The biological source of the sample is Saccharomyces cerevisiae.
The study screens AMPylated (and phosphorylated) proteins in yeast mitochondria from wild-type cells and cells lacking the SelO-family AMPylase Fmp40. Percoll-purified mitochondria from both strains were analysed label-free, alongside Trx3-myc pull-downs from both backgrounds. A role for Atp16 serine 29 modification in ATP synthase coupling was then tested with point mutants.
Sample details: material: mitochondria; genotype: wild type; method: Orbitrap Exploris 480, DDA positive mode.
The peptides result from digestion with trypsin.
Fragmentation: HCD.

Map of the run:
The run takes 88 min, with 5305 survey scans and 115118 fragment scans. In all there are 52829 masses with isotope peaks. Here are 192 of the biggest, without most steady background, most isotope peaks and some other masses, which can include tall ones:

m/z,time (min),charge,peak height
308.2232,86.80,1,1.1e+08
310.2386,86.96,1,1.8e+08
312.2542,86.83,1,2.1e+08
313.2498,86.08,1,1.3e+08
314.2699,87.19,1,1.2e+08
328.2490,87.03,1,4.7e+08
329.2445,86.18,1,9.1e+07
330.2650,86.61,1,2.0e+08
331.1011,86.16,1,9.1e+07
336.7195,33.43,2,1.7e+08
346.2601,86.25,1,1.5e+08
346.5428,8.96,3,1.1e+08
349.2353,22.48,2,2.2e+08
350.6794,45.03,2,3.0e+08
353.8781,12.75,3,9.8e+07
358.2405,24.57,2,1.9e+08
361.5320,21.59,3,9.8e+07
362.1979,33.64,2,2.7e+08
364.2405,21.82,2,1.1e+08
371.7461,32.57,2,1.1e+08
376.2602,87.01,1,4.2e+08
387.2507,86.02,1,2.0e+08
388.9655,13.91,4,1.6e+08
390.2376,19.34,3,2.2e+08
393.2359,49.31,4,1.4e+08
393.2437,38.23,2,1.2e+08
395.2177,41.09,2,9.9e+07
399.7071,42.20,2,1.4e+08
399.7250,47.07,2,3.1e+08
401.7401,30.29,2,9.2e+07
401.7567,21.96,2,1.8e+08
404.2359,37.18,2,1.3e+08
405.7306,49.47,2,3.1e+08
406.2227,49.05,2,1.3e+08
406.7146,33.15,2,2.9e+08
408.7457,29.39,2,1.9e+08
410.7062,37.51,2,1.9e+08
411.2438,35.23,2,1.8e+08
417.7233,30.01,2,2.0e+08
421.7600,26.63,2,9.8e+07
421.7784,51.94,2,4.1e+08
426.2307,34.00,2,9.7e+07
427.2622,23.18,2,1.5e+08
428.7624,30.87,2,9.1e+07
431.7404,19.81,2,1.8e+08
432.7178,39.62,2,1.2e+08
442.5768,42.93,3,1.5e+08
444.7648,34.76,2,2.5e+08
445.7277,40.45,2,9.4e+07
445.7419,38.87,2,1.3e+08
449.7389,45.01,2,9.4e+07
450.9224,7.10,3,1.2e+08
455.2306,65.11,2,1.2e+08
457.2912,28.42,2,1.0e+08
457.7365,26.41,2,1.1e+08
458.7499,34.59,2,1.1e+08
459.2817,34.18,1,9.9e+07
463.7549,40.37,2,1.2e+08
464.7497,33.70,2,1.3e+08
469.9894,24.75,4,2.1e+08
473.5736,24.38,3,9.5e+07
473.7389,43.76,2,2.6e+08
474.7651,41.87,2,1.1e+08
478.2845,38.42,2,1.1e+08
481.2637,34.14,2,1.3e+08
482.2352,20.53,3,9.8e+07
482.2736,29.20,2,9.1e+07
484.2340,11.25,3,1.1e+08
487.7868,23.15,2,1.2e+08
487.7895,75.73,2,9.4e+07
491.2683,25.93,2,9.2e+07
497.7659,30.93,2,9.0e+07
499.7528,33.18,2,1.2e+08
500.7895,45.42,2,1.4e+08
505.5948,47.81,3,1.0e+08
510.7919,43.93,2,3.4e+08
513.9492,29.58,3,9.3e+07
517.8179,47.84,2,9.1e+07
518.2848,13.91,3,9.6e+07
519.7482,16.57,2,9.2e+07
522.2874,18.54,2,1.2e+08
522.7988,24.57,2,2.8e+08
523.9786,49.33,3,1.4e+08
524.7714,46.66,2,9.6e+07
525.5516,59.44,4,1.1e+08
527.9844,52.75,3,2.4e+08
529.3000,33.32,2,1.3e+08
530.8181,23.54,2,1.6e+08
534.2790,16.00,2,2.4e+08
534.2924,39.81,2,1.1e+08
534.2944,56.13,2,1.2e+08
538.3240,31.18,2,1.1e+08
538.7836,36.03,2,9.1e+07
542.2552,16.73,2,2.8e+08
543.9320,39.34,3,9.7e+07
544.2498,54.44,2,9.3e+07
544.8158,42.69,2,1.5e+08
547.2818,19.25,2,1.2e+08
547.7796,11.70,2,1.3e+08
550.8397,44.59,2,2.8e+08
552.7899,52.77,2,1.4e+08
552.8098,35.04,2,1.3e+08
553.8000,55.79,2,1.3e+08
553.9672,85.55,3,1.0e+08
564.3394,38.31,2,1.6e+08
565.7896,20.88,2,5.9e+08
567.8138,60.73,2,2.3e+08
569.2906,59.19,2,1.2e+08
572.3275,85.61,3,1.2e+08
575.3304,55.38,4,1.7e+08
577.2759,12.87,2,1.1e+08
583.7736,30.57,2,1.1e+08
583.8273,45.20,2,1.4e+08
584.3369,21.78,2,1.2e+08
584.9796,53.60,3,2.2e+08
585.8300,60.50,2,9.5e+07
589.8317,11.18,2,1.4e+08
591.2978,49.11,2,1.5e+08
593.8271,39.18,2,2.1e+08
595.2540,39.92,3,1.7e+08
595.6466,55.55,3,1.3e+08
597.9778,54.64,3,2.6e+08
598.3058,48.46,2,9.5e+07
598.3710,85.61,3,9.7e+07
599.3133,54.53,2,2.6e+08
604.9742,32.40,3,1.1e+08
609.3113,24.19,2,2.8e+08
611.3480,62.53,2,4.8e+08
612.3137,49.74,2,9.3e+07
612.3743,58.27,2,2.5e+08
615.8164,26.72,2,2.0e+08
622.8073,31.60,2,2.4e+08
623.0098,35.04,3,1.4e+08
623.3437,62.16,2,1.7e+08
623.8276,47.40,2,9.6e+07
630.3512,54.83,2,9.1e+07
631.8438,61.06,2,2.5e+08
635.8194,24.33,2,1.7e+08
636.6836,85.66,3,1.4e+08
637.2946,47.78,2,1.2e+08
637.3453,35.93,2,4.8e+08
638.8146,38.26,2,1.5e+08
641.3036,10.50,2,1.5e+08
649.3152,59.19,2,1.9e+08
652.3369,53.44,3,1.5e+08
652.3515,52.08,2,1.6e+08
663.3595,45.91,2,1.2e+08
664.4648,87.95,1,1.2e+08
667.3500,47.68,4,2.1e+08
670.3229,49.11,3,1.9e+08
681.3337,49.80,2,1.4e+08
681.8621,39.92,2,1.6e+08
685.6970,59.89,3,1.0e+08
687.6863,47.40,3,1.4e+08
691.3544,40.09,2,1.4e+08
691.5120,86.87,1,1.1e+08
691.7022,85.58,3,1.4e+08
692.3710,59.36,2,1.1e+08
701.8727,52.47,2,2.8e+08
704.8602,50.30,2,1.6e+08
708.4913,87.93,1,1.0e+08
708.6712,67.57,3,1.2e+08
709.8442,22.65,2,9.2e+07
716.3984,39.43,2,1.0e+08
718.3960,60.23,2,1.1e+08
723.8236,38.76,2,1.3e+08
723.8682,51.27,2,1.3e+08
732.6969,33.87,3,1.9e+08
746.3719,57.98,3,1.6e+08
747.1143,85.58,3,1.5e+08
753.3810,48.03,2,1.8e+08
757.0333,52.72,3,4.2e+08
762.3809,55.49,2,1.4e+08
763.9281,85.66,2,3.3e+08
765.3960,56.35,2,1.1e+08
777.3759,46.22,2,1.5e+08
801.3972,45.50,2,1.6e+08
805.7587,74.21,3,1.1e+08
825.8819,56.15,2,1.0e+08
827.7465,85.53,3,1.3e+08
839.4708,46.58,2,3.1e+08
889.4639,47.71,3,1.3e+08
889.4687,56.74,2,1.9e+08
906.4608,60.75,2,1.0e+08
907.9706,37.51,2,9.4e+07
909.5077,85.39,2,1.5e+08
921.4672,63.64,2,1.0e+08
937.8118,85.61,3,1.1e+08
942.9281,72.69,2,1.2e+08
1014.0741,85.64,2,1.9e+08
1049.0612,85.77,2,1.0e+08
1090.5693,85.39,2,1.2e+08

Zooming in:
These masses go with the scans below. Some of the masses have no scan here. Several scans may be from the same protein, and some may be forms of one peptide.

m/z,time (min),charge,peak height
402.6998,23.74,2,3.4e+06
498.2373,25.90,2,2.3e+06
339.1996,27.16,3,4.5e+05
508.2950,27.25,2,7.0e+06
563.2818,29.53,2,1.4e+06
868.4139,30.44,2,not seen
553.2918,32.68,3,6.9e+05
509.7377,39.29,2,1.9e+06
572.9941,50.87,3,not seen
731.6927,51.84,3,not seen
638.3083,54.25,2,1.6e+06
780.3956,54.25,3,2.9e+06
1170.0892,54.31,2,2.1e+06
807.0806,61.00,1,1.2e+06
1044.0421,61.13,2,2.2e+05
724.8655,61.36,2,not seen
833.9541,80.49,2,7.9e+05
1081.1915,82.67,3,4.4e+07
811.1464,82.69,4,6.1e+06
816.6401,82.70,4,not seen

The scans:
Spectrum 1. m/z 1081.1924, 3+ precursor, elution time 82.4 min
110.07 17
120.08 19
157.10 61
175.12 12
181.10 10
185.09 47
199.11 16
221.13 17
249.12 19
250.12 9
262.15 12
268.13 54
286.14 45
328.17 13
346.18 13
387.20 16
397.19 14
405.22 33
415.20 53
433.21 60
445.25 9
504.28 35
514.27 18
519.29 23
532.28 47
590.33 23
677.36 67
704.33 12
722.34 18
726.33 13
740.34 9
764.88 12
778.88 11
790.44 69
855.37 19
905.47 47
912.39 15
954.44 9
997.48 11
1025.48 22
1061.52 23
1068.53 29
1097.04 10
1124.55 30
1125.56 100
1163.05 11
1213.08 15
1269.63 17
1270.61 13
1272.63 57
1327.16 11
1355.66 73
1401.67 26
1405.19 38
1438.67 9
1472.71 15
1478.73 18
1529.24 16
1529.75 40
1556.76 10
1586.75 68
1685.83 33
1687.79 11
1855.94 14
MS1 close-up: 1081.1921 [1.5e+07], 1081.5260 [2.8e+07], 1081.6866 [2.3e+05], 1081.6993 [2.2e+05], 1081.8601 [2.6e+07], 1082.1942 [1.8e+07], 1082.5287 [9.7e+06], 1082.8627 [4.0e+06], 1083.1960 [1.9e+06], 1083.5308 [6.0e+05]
Best candidate: SPTFVGDLTMAHEGIVGGAEFGYDISAGSISR (confidence 99%)
From: Non-selective voltage-gated ion channel 1 (POR1, P04840)
Matched peaks: 110.07 imm(H), 120.08 imm(F), 157.10 a2, 175.12 y1, 181.10 PT-H2O internal, 185.09 b2, 199.11 PT internal, 221.13 TF-CO internal, 249.12 TF internal, 262.15 y2, 268.13 b3-H2O, 286.14 b3, 328.17 PTF-H2O internal, 346.18 PTF internal, 405.22 a4, 415.20 b4-H2O, 433.21 b4, 445.25 y4-NH3, 504.28 a5, 514.27 b5-H2O, 519.29 y5, 532.28 b5, 590.33 y6, 677.36 y7, 704.33 b7, 722.34 b14(2+), 778.88 b15(2+), 790.44 y8, 905.47 y9, 1061.52 y21(2+), 1068.53 y10, 1097.04 y22(2+), 1125.56 y11, 1213.08 y24(2+), 1269.63 y25(2+), 1272.63 y12, 1355.66 y27(2+), 1401.67 y13, 1405.19 y28(2+), 1472.71 y14, 1478.73 y29(2+), 1529.24 y30(2+), 1529.75 y15, 1556.76 b15, 1586.75 y16, 1685.83 y17, 1855.94 y19

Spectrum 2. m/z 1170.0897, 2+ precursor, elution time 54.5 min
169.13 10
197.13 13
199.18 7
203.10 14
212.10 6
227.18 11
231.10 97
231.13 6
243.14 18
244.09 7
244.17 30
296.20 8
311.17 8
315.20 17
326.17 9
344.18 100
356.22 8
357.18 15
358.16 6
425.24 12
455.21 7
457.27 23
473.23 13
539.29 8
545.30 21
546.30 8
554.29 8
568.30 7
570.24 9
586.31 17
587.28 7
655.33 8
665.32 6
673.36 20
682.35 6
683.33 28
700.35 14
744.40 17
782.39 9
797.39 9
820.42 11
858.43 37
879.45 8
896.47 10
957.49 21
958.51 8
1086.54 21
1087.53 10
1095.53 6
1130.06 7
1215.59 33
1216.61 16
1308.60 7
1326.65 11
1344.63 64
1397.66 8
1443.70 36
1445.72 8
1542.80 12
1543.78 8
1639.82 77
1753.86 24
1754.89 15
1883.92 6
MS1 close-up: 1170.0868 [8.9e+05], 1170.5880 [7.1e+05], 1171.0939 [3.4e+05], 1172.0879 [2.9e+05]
Best candidate: TEIIENPVVEEEVNAQTEAPK (confidence 99%)
From: Homoaconitase, mitochondrial (LYS4, P49367)
Matched peaks: 169.13 PV-CO internal, 197.13 PV internal, 199.18 II-CO internal, 203.10 a2, 212.10 NP internal, 227.18 II internal, 231.10 b2, 243.14 EI internal, 244.09 EN internal, 244.17 y2, 296.20 PVV internal, 315.20 y3, 326.17 b3-H2O, 344.18 b3, 357.18 IEN internal, 358.16 VEE internal, 425.24 PVVE internal, 457.27 b4, 545.30 y5, 568.30 b5-H2O, 586.31 b5, 655.33 y6-H2O, 673.36 y6, 682.35 b6-H2O, 683.33 b6-NH3, 700.35 b6, 744.40 y7, 820.42 y15(2+), 858.43 y8, 879.45 b8-NH3, 896.47 b8, 957.49 y9, 1086.54 y10, 1215.59 y11, 1344.63 y12, 1443.70 y13, 1639.82 y15, 1753.86 y16

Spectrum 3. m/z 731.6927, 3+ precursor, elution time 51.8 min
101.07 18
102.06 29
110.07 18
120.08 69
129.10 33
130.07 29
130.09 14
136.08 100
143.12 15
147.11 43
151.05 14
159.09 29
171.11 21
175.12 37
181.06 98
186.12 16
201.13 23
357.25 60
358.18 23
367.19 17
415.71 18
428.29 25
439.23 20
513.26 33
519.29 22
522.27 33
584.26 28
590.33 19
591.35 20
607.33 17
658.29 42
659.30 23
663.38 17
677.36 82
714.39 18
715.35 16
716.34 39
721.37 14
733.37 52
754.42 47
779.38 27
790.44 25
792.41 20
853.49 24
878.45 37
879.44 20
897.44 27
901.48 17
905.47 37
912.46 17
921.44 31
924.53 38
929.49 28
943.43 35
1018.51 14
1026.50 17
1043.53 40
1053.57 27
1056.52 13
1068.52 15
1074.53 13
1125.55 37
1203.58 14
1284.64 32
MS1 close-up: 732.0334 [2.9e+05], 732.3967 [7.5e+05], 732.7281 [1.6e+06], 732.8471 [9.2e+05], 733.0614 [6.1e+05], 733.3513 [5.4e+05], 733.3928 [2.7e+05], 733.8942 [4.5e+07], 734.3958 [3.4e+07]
Relative to scan 1, the neutral mass is about 1048.50 Da lighter. The peaks in common include scan 1's y1, y5, y6, y7, y8 and y9.
Best candidate: AHEGIVGGAEFGYDISAGSISR (confidence 99%)
From: Non-selective voltage-gated ion channel 1 (POR1, P04840)
Matched peaks: 102.06 imm(E), 110.07 imm(H), 120.08 imm(F), 136.08 imm(Y), 175.12 y1, 519.29 y5, 590.33 y6, 607.33 b6, 677.36 y7, 721.37 b8, 790.44 y8, 792.41 b9, 905.47 y9, 921.44 b10, 1068.52 b11, 1125.55 b12

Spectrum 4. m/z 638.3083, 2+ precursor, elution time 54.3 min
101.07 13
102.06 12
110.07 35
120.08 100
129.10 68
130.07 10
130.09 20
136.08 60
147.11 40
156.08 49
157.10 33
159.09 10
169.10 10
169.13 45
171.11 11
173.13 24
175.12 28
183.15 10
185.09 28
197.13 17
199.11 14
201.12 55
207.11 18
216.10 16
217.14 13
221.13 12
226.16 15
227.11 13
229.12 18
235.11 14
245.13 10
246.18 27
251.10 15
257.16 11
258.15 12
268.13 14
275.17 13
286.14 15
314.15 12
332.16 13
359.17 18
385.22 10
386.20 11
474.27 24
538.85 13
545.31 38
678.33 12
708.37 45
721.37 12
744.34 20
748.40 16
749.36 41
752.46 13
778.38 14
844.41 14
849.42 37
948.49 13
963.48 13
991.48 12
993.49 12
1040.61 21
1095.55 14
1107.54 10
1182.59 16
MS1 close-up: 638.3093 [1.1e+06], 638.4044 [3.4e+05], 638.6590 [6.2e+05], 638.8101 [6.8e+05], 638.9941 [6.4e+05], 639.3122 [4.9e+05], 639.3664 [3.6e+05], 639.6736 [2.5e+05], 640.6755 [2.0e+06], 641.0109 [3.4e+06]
Best candidate: SPTFVGDLTMAH (confidence 50%)
From: Non-selective voltage-gated ion channel 1 (POR1, P04840), if the peptide is right
Matched peaks: 110.07 imm(H), 120.08 imm(F), 156.08 y1, 157.10 a2, 185.09 b2, 227.11 y2, 258.15 a3, 268.13 b3-H2O, 286.14 b3, 744.34 y7

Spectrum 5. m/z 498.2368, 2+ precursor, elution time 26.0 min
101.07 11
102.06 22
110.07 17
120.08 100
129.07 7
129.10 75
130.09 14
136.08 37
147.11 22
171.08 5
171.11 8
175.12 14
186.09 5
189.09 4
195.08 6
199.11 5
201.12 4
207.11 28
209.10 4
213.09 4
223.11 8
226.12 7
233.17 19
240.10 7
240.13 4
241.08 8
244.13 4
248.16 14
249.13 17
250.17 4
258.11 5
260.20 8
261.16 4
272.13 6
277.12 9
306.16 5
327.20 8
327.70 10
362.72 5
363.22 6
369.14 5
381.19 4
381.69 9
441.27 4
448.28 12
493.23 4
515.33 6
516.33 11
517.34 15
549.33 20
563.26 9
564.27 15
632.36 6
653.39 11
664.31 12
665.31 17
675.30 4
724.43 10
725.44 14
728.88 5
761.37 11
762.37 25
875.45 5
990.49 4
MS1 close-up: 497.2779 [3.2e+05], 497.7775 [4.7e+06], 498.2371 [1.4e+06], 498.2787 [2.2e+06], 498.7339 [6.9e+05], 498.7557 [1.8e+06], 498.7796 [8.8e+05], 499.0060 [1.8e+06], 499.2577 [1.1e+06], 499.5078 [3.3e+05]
Best candidate: SFPTAGEMR (confidence 99%)
From: Putative mitochondrial carrier protein PET8 (PET8, P38921)
Matched peaks: 102.06 imm(E), 120.08 imm(F), 175.12 y1, 207.11 a2, 240.10 AGE-H2O internal, 258.11 AGE internal, 306.16 y2, 381.19 y7(2+), 563.26 y5, 664.31 y6, 761.37 y7

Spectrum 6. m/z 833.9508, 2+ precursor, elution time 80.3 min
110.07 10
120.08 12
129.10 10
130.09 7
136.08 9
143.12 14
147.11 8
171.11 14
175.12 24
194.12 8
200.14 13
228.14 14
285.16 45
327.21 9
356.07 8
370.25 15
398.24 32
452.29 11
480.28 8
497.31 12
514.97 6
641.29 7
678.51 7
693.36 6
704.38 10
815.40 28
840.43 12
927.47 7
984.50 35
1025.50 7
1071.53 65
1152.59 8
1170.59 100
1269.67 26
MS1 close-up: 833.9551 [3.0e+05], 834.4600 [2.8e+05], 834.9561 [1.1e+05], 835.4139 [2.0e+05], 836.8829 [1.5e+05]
Best candidate: GINLVVSGSFGNIFSR (confidence 99%)
From: Homoaconitase, mitochondrial (LYS4, P49367)
Matched peaks: 120.08 imm(F), 143.12 a2, 171.11 b2, 175.12 y1, 200.14 IN-CO internal, 228.14 IN internal, 285.16 b3, 327.21 NLV internal, 370.25 a4, 398.24 b4, 480.28 b5-NH3, 497.31 b5, 840.43 y7, 927.47 y8, 984.50 y9, 1071.53 y10, 1152.59 y11-H2O, 1170.59 y11, 1269.67 y12

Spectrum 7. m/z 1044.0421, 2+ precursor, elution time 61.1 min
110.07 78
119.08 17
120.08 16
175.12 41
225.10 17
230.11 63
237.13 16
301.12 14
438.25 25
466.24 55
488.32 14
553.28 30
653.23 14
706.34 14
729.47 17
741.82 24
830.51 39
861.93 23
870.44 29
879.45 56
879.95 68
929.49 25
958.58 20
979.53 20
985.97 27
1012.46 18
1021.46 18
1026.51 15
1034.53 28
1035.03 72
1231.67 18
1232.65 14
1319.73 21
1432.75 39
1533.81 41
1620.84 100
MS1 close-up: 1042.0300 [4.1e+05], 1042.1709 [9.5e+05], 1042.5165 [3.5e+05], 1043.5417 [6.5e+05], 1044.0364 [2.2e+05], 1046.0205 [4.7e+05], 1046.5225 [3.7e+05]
Best candidate: TQVHSTNSSWQTLQSILR with an M+1 precursor (confidence 99%)
From: Putative mitochondrial carrier protein PET8 (PET8, P38921)
Matched peaks: 110.07 imm(H), 175.12 y1, 225.10 HS internal, 230.11 b2, 438.25 a4, 466.24 b4, 488.32 y4, 553.28 b5, 729.47 y6, 830.51 y7, 870.44 y15-H2O(2+), 879.45 y15(2+), 879.95 y15(2+) isotope, 958.58 y8, 1034.53 precursor-H2O(2+), 1035.03 precursor-NH3(2+), 1231.67 y10, 1432.75 y12, 1533.81 y13, 1620.84 y14

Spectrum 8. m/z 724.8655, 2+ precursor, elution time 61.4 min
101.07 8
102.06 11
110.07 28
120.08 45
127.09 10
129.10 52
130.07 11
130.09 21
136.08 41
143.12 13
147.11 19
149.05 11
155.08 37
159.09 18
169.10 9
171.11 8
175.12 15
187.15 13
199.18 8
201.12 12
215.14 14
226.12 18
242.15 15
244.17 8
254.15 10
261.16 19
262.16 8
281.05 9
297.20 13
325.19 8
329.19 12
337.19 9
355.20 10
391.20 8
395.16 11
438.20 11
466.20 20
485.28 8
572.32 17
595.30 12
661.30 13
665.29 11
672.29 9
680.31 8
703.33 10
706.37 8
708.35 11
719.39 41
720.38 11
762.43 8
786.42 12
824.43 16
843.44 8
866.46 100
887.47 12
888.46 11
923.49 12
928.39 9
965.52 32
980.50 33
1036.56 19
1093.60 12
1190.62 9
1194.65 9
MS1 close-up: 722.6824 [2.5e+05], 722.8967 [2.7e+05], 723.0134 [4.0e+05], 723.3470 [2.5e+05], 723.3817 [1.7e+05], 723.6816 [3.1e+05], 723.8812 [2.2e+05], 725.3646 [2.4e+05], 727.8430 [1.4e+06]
Best candidate: EEGPAVFFSGVGPR (confidence 99%)
From: Putative mitochondrial carrier protein PET8 (PET8, P38921)
Matched peaks: 102.06 a1, 120.08 imm(F), 175.12 y1, 226.12 GPA internal, 254.15 VGP internal, 325.19 GPAV internal, 329.19 y3, 391.20 FSGV internal, 395.16 b4-H2O, 466.20 b5-H2O, 485.28 y5, 572.32 y6, 719.39 y7, 866.46 y8, 965.52 y9, 1036.56 y10, 1190.62 y12

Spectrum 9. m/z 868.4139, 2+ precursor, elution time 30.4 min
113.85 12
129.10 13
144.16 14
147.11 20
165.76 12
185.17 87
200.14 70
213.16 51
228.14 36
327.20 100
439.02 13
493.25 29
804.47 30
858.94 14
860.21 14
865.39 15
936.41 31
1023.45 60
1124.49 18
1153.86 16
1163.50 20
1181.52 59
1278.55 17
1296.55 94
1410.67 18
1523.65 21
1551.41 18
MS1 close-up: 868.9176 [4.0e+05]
Best candidate: LVNLDGTSANEENTMK (confidence 99%)
From: Uncharacterized protein YGL041W-A, mitochondrial (YGL041W-A, P0C5N3)
Matched peaks: 129.10 y1-H2O, 147.11 y1, 185.17 a2, 200.14 NL-CO internal, 213.16 b2, 228.14 NL internal, 327.20 b3, 493.25 y4, 865.39 y7, 936.41 y8, 1023.45 y9, 1124.49 y10, 1163.50 y11-H2O, 1181.52 y11, 1278.55 y12-H2O, 1296.55 y12

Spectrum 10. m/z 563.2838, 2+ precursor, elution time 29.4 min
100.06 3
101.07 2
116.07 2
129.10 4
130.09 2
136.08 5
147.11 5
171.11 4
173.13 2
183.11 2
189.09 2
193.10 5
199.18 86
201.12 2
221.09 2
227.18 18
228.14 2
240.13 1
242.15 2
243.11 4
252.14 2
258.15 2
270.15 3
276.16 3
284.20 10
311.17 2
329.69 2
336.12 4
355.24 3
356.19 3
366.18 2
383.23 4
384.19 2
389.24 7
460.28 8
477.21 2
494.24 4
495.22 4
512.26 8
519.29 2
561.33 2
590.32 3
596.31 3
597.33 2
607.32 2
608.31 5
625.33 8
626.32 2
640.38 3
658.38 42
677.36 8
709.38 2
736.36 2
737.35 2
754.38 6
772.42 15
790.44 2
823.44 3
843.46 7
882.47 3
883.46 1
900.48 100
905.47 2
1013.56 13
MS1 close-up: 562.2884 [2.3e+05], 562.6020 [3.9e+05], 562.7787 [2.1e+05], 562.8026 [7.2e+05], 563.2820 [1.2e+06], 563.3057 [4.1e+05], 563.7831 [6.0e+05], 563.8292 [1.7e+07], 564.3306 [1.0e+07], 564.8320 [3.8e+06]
Compared with scan 3, the neutral mass is about 1067.50 Da lighter. Recurring here: scan 3's y5, y6, y7, y8 and y9.
Best candidate: GYDISAGSISR (confidence 60%)
From: Non-selective voltage-gated ion channel 1 (POR1, P04840), if the peptide is right
Matched peaks: 136.08 imm(Y), 193.10 a2, 221.09 b2, 336.12 b3, 519.29 y5, 590.32 y6, 677.36 y7, 772.42 y8-H2O, 790.44 y8, 905.47 y9

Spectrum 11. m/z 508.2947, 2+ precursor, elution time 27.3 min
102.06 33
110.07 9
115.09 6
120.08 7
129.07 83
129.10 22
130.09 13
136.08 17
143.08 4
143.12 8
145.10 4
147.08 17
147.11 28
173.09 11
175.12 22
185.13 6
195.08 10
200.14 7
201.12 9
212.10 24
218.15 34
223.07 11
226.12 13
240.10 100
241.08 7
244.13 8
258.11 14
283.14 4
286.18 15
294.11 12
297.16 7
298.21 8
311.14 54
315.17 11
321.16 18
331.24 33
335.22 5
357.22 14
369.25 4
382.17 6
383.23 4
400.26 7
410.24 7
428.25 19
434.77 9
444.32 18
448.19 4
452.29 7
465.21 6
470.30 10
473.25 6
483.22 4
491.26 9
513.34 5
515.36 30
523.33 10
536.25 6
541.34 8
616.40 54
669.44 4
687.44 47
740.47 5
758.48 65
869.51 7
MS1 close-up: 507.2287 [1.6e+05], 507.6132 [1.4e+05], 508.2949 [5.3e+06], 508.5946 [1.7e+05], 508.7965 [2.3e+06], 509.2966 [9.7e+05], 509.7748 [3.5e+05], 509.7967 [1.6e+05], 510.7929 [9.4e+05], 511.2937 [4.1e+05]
Best candidate: EQAATALLAK (confidence 99%)
From: Homoaconitase, mitochondrial (LYS4, P49367)
Matched peaks: 102.06 a1, 115.09 AA-CO internal, 129.10 y1-H2O, 130.09 y1-NH3, 143.08 AA internal, 145.10 AT-CO internal, 147.11 y1, 173.09 AT internal, 185.13 AL internal, 200.14 y2-H2O, 201.12 y2-NH3, 218.15 y2, 226.12 AAT-H2O internal, 240.10 b2-H2O, 241.08 b2-NH3, 244.13 AAT internal, 258.11 b2, 286.18 TAL internal, 298.21 ALL internal, 311.14 b3-H2O, 315.17 AATA internal, 331.24 y3, 335.22 y7-H2O(2+), 357.22 ATAL internal, 369.25 ALLA internal, 382.17 b4-H2O, 434.77 y9-H2O(2+), 444.32 y4, 483.22 b5-H2O, 515.36 y5, 616.40 y6, 669.44 y7-H2O, 687.44 y7, 740.47 y8-H2O, 758.48 y8, 869.51 y9-NH3

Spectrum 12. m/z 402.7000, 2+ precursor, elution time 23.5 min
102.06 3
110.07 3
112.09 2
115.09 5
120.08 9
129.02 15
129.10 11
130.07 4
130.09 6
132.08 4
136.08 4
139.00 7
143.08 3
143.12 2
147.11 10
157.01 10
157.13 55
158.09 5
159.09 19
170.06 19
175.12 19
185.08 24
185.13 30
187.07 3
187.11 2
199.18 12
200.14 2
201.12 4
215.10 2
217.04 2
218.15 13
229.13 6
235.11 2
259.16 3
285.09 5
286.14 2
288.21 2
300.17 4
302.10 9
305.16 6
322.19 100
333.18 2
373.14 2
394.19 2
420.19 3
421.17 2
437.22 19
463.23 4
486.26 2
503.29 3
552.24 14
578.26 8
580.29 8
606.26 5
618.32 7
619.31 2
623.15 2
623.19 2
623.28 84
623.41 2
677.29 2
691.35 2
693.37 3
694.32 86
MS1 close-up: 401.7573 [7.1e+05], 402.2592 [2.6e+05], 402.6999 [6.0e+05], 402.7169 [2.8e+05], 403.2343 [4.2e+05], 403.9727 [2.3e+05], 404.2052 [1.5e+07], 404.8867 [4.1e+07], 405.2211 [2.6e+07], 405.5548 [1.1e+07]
Best candidate: WDVADAK (confidence 90%)
From: Homoaconitase, mitochondrial (LYS4, P49367)
Matched peaks: 129.10 y1-H2O, 130.09 y1-NH3, 147.11 y1, 159.09 imm(W), 200.14 y2-H2O, 201.12 y2-NH3, 218.15 y2, 333.18 y3, 394.19 precursor-NH3(2+), 486.26 y5-NH3, 503.29 y5, 618.32 y6

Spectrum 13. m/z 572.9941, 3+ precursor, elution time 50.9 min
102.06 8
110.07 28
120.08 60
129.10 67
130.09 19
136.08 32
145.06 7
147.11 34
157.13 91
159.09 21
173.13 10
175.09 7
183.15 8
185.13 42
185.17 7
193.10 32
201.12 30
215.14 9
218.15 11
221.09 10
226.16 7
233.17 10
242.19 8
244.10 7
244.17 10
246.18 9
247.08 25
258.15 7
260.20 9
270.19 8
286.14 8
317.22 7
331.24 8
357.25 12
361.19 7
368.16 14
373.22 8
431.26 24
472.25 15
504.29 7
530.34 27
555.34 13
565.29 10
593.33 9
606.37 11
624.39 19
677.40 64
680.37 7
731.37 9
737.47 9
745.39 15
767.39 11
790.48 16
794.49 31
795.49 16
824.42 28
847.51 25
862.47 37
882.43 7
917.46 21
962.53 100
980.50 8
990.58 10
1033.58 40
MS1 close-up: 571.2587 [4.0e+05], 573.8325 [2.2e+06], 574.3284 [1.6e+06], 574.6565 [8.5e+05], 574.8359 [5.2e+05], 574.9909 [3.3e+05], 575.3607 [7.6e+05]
Best candidate: LRPGVTLGVGSSFDALK (confidence 99%)
From: Non-selective voltage-gated ion channel 1 (POR1, P04840)
Matched peaks: 120.08 imm(F), 129.10 y1-H2O, 130.09 y1-NH3, 147.11 y1, 242.19 y2-H2O, 258.15 GVT internal, 260.20 y2, 270.19 b2, 331.24 y3, 593.33 y5, 606.37 b6-H2O, 624.39 b6, 680.37 y6, 737.47 b7, 767.39 y7, 794.49 b8, 824.42 y8, 980.50 y10

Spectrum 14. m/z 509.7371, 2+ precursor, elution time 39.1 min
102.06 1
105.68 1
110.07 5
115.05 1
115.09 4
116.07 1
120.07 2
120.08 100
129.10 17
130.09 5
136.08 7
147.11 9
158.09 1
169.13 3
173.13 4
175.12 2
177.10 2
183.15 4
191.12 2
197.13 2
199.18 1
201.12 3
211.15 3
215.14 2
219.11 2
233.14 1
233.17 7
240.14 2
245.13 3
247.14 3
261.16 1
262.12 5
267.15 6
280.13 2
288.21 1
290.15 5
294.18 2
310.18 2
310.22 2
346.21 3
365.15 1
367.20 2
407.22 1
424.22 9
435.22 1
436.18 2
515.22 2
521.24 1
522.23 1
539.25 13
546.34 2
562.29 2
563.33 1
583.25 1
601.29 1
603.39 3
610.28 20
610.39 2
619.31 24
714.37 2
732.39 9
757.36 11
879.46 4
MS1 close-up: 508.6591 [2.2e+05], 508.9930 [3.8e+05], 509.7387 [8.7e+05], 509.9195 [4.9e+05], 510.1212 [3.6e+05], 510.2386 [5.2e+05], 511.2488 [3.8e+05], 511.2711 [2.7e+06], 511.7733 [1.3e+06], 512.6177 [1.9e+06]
Best candidate: GGFFAN[Deamidated]GGYK (confidence 99%)
From: Putative mitochondrial carrier protein PET8 (PET8, P38921)
Matched peaks: 115.05 b2, 120.08 imm(F), 129.10 y1-H2O, 130.09 y1-NH3, 136.08 imm(Y), 147.11 y1, 191.12 FA-CO internal, 219.11 FA internal, 262.12 b3, 310.18 y2, 367.20 y3, 424.22 y4, 522.23 y5-NH3, 539.25 y5, 610.28 y6, 757.36 y7

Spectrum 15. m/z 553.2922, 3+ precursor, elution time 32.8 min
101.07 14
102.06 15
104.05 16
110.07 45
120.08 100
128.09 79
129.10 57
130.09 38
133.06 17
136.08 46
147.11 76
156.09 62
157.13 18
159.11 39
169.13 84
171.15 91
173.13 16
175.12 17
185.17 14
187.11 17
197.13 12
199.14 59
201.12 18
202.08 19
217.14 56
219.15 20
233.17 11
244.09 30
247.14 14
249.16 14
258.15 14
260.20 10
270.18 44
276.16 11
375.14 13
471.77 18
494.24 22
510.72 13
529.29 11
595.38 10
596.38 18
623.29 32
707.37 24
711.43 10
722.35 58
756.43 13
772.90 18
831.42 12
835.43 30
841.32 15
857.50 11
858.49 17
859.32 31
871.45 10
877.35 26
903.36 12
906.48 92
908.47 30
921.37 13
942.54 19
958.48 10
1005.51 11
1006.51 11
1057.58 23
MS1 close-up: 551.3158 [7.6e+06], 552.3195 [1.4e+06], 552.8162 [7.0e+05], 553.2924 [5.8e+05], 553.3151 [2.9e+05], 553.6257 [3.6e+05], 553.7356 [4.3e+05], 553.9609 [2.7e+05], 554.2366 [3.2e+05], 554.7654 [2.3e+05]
Best candidate: LMDQIN[Deamidated]SRPNVLEK (confidence 85%)
From: Uncharacterized protein YGL041W-A, mitochondrial (YGL041W-A, P0C5N3)
Matched peaks: 101.07 imm(Q), 102.06 imm(E), 104.05 imm(M), 129.10 y1-H2O, 130.09 y1-NH3, 147.11 y1, 217.14 a2, 258.15 y2-H2O, 276.16 y2, 471.77 y8(2+), 529.29 y9(2+), 707.37 y12(2+), 772.90 y13(2+), 942.54 y8, 1057.58 y9

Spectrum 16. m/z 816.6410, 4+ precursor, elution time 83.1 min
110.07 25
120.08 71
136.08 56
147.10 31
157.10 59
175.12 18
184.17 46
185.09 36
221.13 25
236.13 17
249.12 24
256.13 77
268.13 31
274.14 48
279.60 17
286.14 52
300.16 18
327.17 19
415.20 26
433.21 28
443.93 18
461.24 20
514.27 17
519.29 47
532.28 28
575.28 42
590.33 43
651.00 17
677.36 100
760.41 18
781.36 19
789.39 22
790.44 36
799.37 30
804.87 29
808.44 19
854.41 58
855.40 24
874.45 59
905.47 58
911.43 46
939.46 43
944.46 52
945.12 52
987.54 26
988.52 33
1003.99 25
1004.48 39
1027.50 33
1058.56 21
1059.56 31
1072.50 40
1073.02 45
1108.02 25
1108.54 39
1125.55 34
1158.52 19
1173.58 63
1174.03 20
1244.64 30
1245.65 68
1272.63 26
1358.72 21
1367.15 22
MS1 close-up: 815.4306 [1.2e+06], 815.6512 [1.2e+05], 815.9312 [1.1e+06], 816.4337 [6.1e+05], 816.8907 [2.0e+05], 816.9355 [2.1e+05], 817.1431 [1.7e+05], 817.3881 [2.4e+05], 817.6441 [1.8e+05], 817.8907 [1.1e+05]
Compared with scan 1, this peptide measures about 21.98 Da heavier. Recurring here: scan 1's y1, y5, y6, y7, y8, y9, y11 and y12. Shifted by that mass, divided by the ion's charge: scan 1's y21(2+) to 1072.50, y22(2+) to 1108.02.
Best candidate: SPTFVGDLTMAHEGIVGGAEFGYDISAGSISR + a sodium ion in place of a proton (+21.982 Da) (site open) (confidence 90%)
From: Non-selective voltage-gated ion channel 1 (POR1, P04840)
Matched peaks: 110.07 imm(H), 120.08 imm(F), 136.08 imm(Y), 157.10 a2, 175.12 y1, 185.09 b2, 221.13 TF-CO internal, 249.12 TF internal, 268.13 b3-H2O, 286.14 b3, 300.16 EGI internal, 415.20 b4-H2O, 433.21 b4, 514.27 b5-H2O, 519.29 y5, 532.28 b5, 590.33 y6, 677.36 y7, 790.44 y8, 804.87 y16(2+), 854.41 y17(2+), 905.47 y9, 911.43 y27(3+), 939.46 y19(2+), 944.46 y28(3+), 1003.99 y20(2+), 1004.48 y20(2+) isotope, 1072.50 y21(2+), 1108.02 y22(2+), 1108.54 y11-NH3, 1125.55 y11, 1272.63 y12

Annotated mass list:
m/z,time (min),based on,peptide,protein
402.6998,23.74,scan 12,WDVADAK,LYS4
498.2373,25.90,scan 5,SFPTAGEMR,PET8
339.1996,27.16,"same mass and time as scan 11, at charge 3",EQAATALLAK,LYS4
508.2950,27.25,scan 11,EQAATALLAK,LYS4
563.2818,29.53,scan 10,GYDISAGSISR (uncertain),"POR1, if the peptide is right"
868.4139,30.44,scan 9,LVNLDGTSANEENTMK,YGL041W-A
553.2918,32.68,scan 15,LMDQIN[Deamidated]SRPNVLEK,YGL041W-A
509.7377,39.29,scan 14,GGFFAN[Deamidated]GGYK,PET8
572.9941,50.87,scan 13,LRPGVTLGVGSSFDALK,POR1
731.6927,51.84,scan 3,AHEGIVGGAEFGYDISAGSISR,POR1
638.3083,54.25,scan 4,SPTFVGDLTMAH (uncertain),"POR1, if the peptide is right"
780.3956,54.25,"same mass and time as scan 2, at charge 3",TEIIENPVVEEEVNAQTEAPK,LYS4
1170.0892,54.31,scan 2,TEIIENPVVEEEVNAQTEAPK,LYS4
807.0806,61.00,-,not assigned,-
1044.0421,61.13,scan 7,TQVHSTNSSWQTLQSILR with an M+1 precursor,PET8
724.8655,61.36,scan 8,EEGPAVFFSGVGPR,PET8
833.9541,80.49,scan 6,GINLVVSGSFGNIFSR,LYS4
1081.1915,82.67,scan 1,SPTFVGDLTMAHEGIVGGAEFGYDISAGSISR,POR1
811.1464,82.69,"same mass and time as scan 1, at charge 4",SPTFVGDLTMAHEGIVGGAEFGYDISAGSISR,POR1
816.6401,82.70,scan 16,"SPTFVGDLTMAHEGIVGGAEFGYDISAGSISR plus a sodium ion in place of a proton (+21.982 Da), site not determined",POR1

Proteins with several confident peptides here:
- Scans 1, 3, 13 and 16: 3 peptides of Non-selective voltage-gated ion channel 1 (POR1, P04840). These scans cover residues 133-164 and 251-267 of its 283 residues. Scans 4 and 10 may belong here too.
- Scans 2, 6, 11 and 12: 4 peptides of Homoaconitase, mitochondrial (LYS4, P49367). These scans cover residues 479-499, 580-605 and 645-651 of its 693 residues.
- Scans 5, 7, 8 and 14: 4 peptides of Putative mitochondrial carrier protein PET8 (PET8, P38921). These scans cover residues 36-45, 122-139, 237-250 and 275-283 of its 284 residues.
- Scans 9 and 15: 2 peptides of Uncharacterized protein YGL041W-A, mitochondrial (YGL041W-A, P0C5N3). These scans cover residues 64-77 and 90-105 of its 154 residues.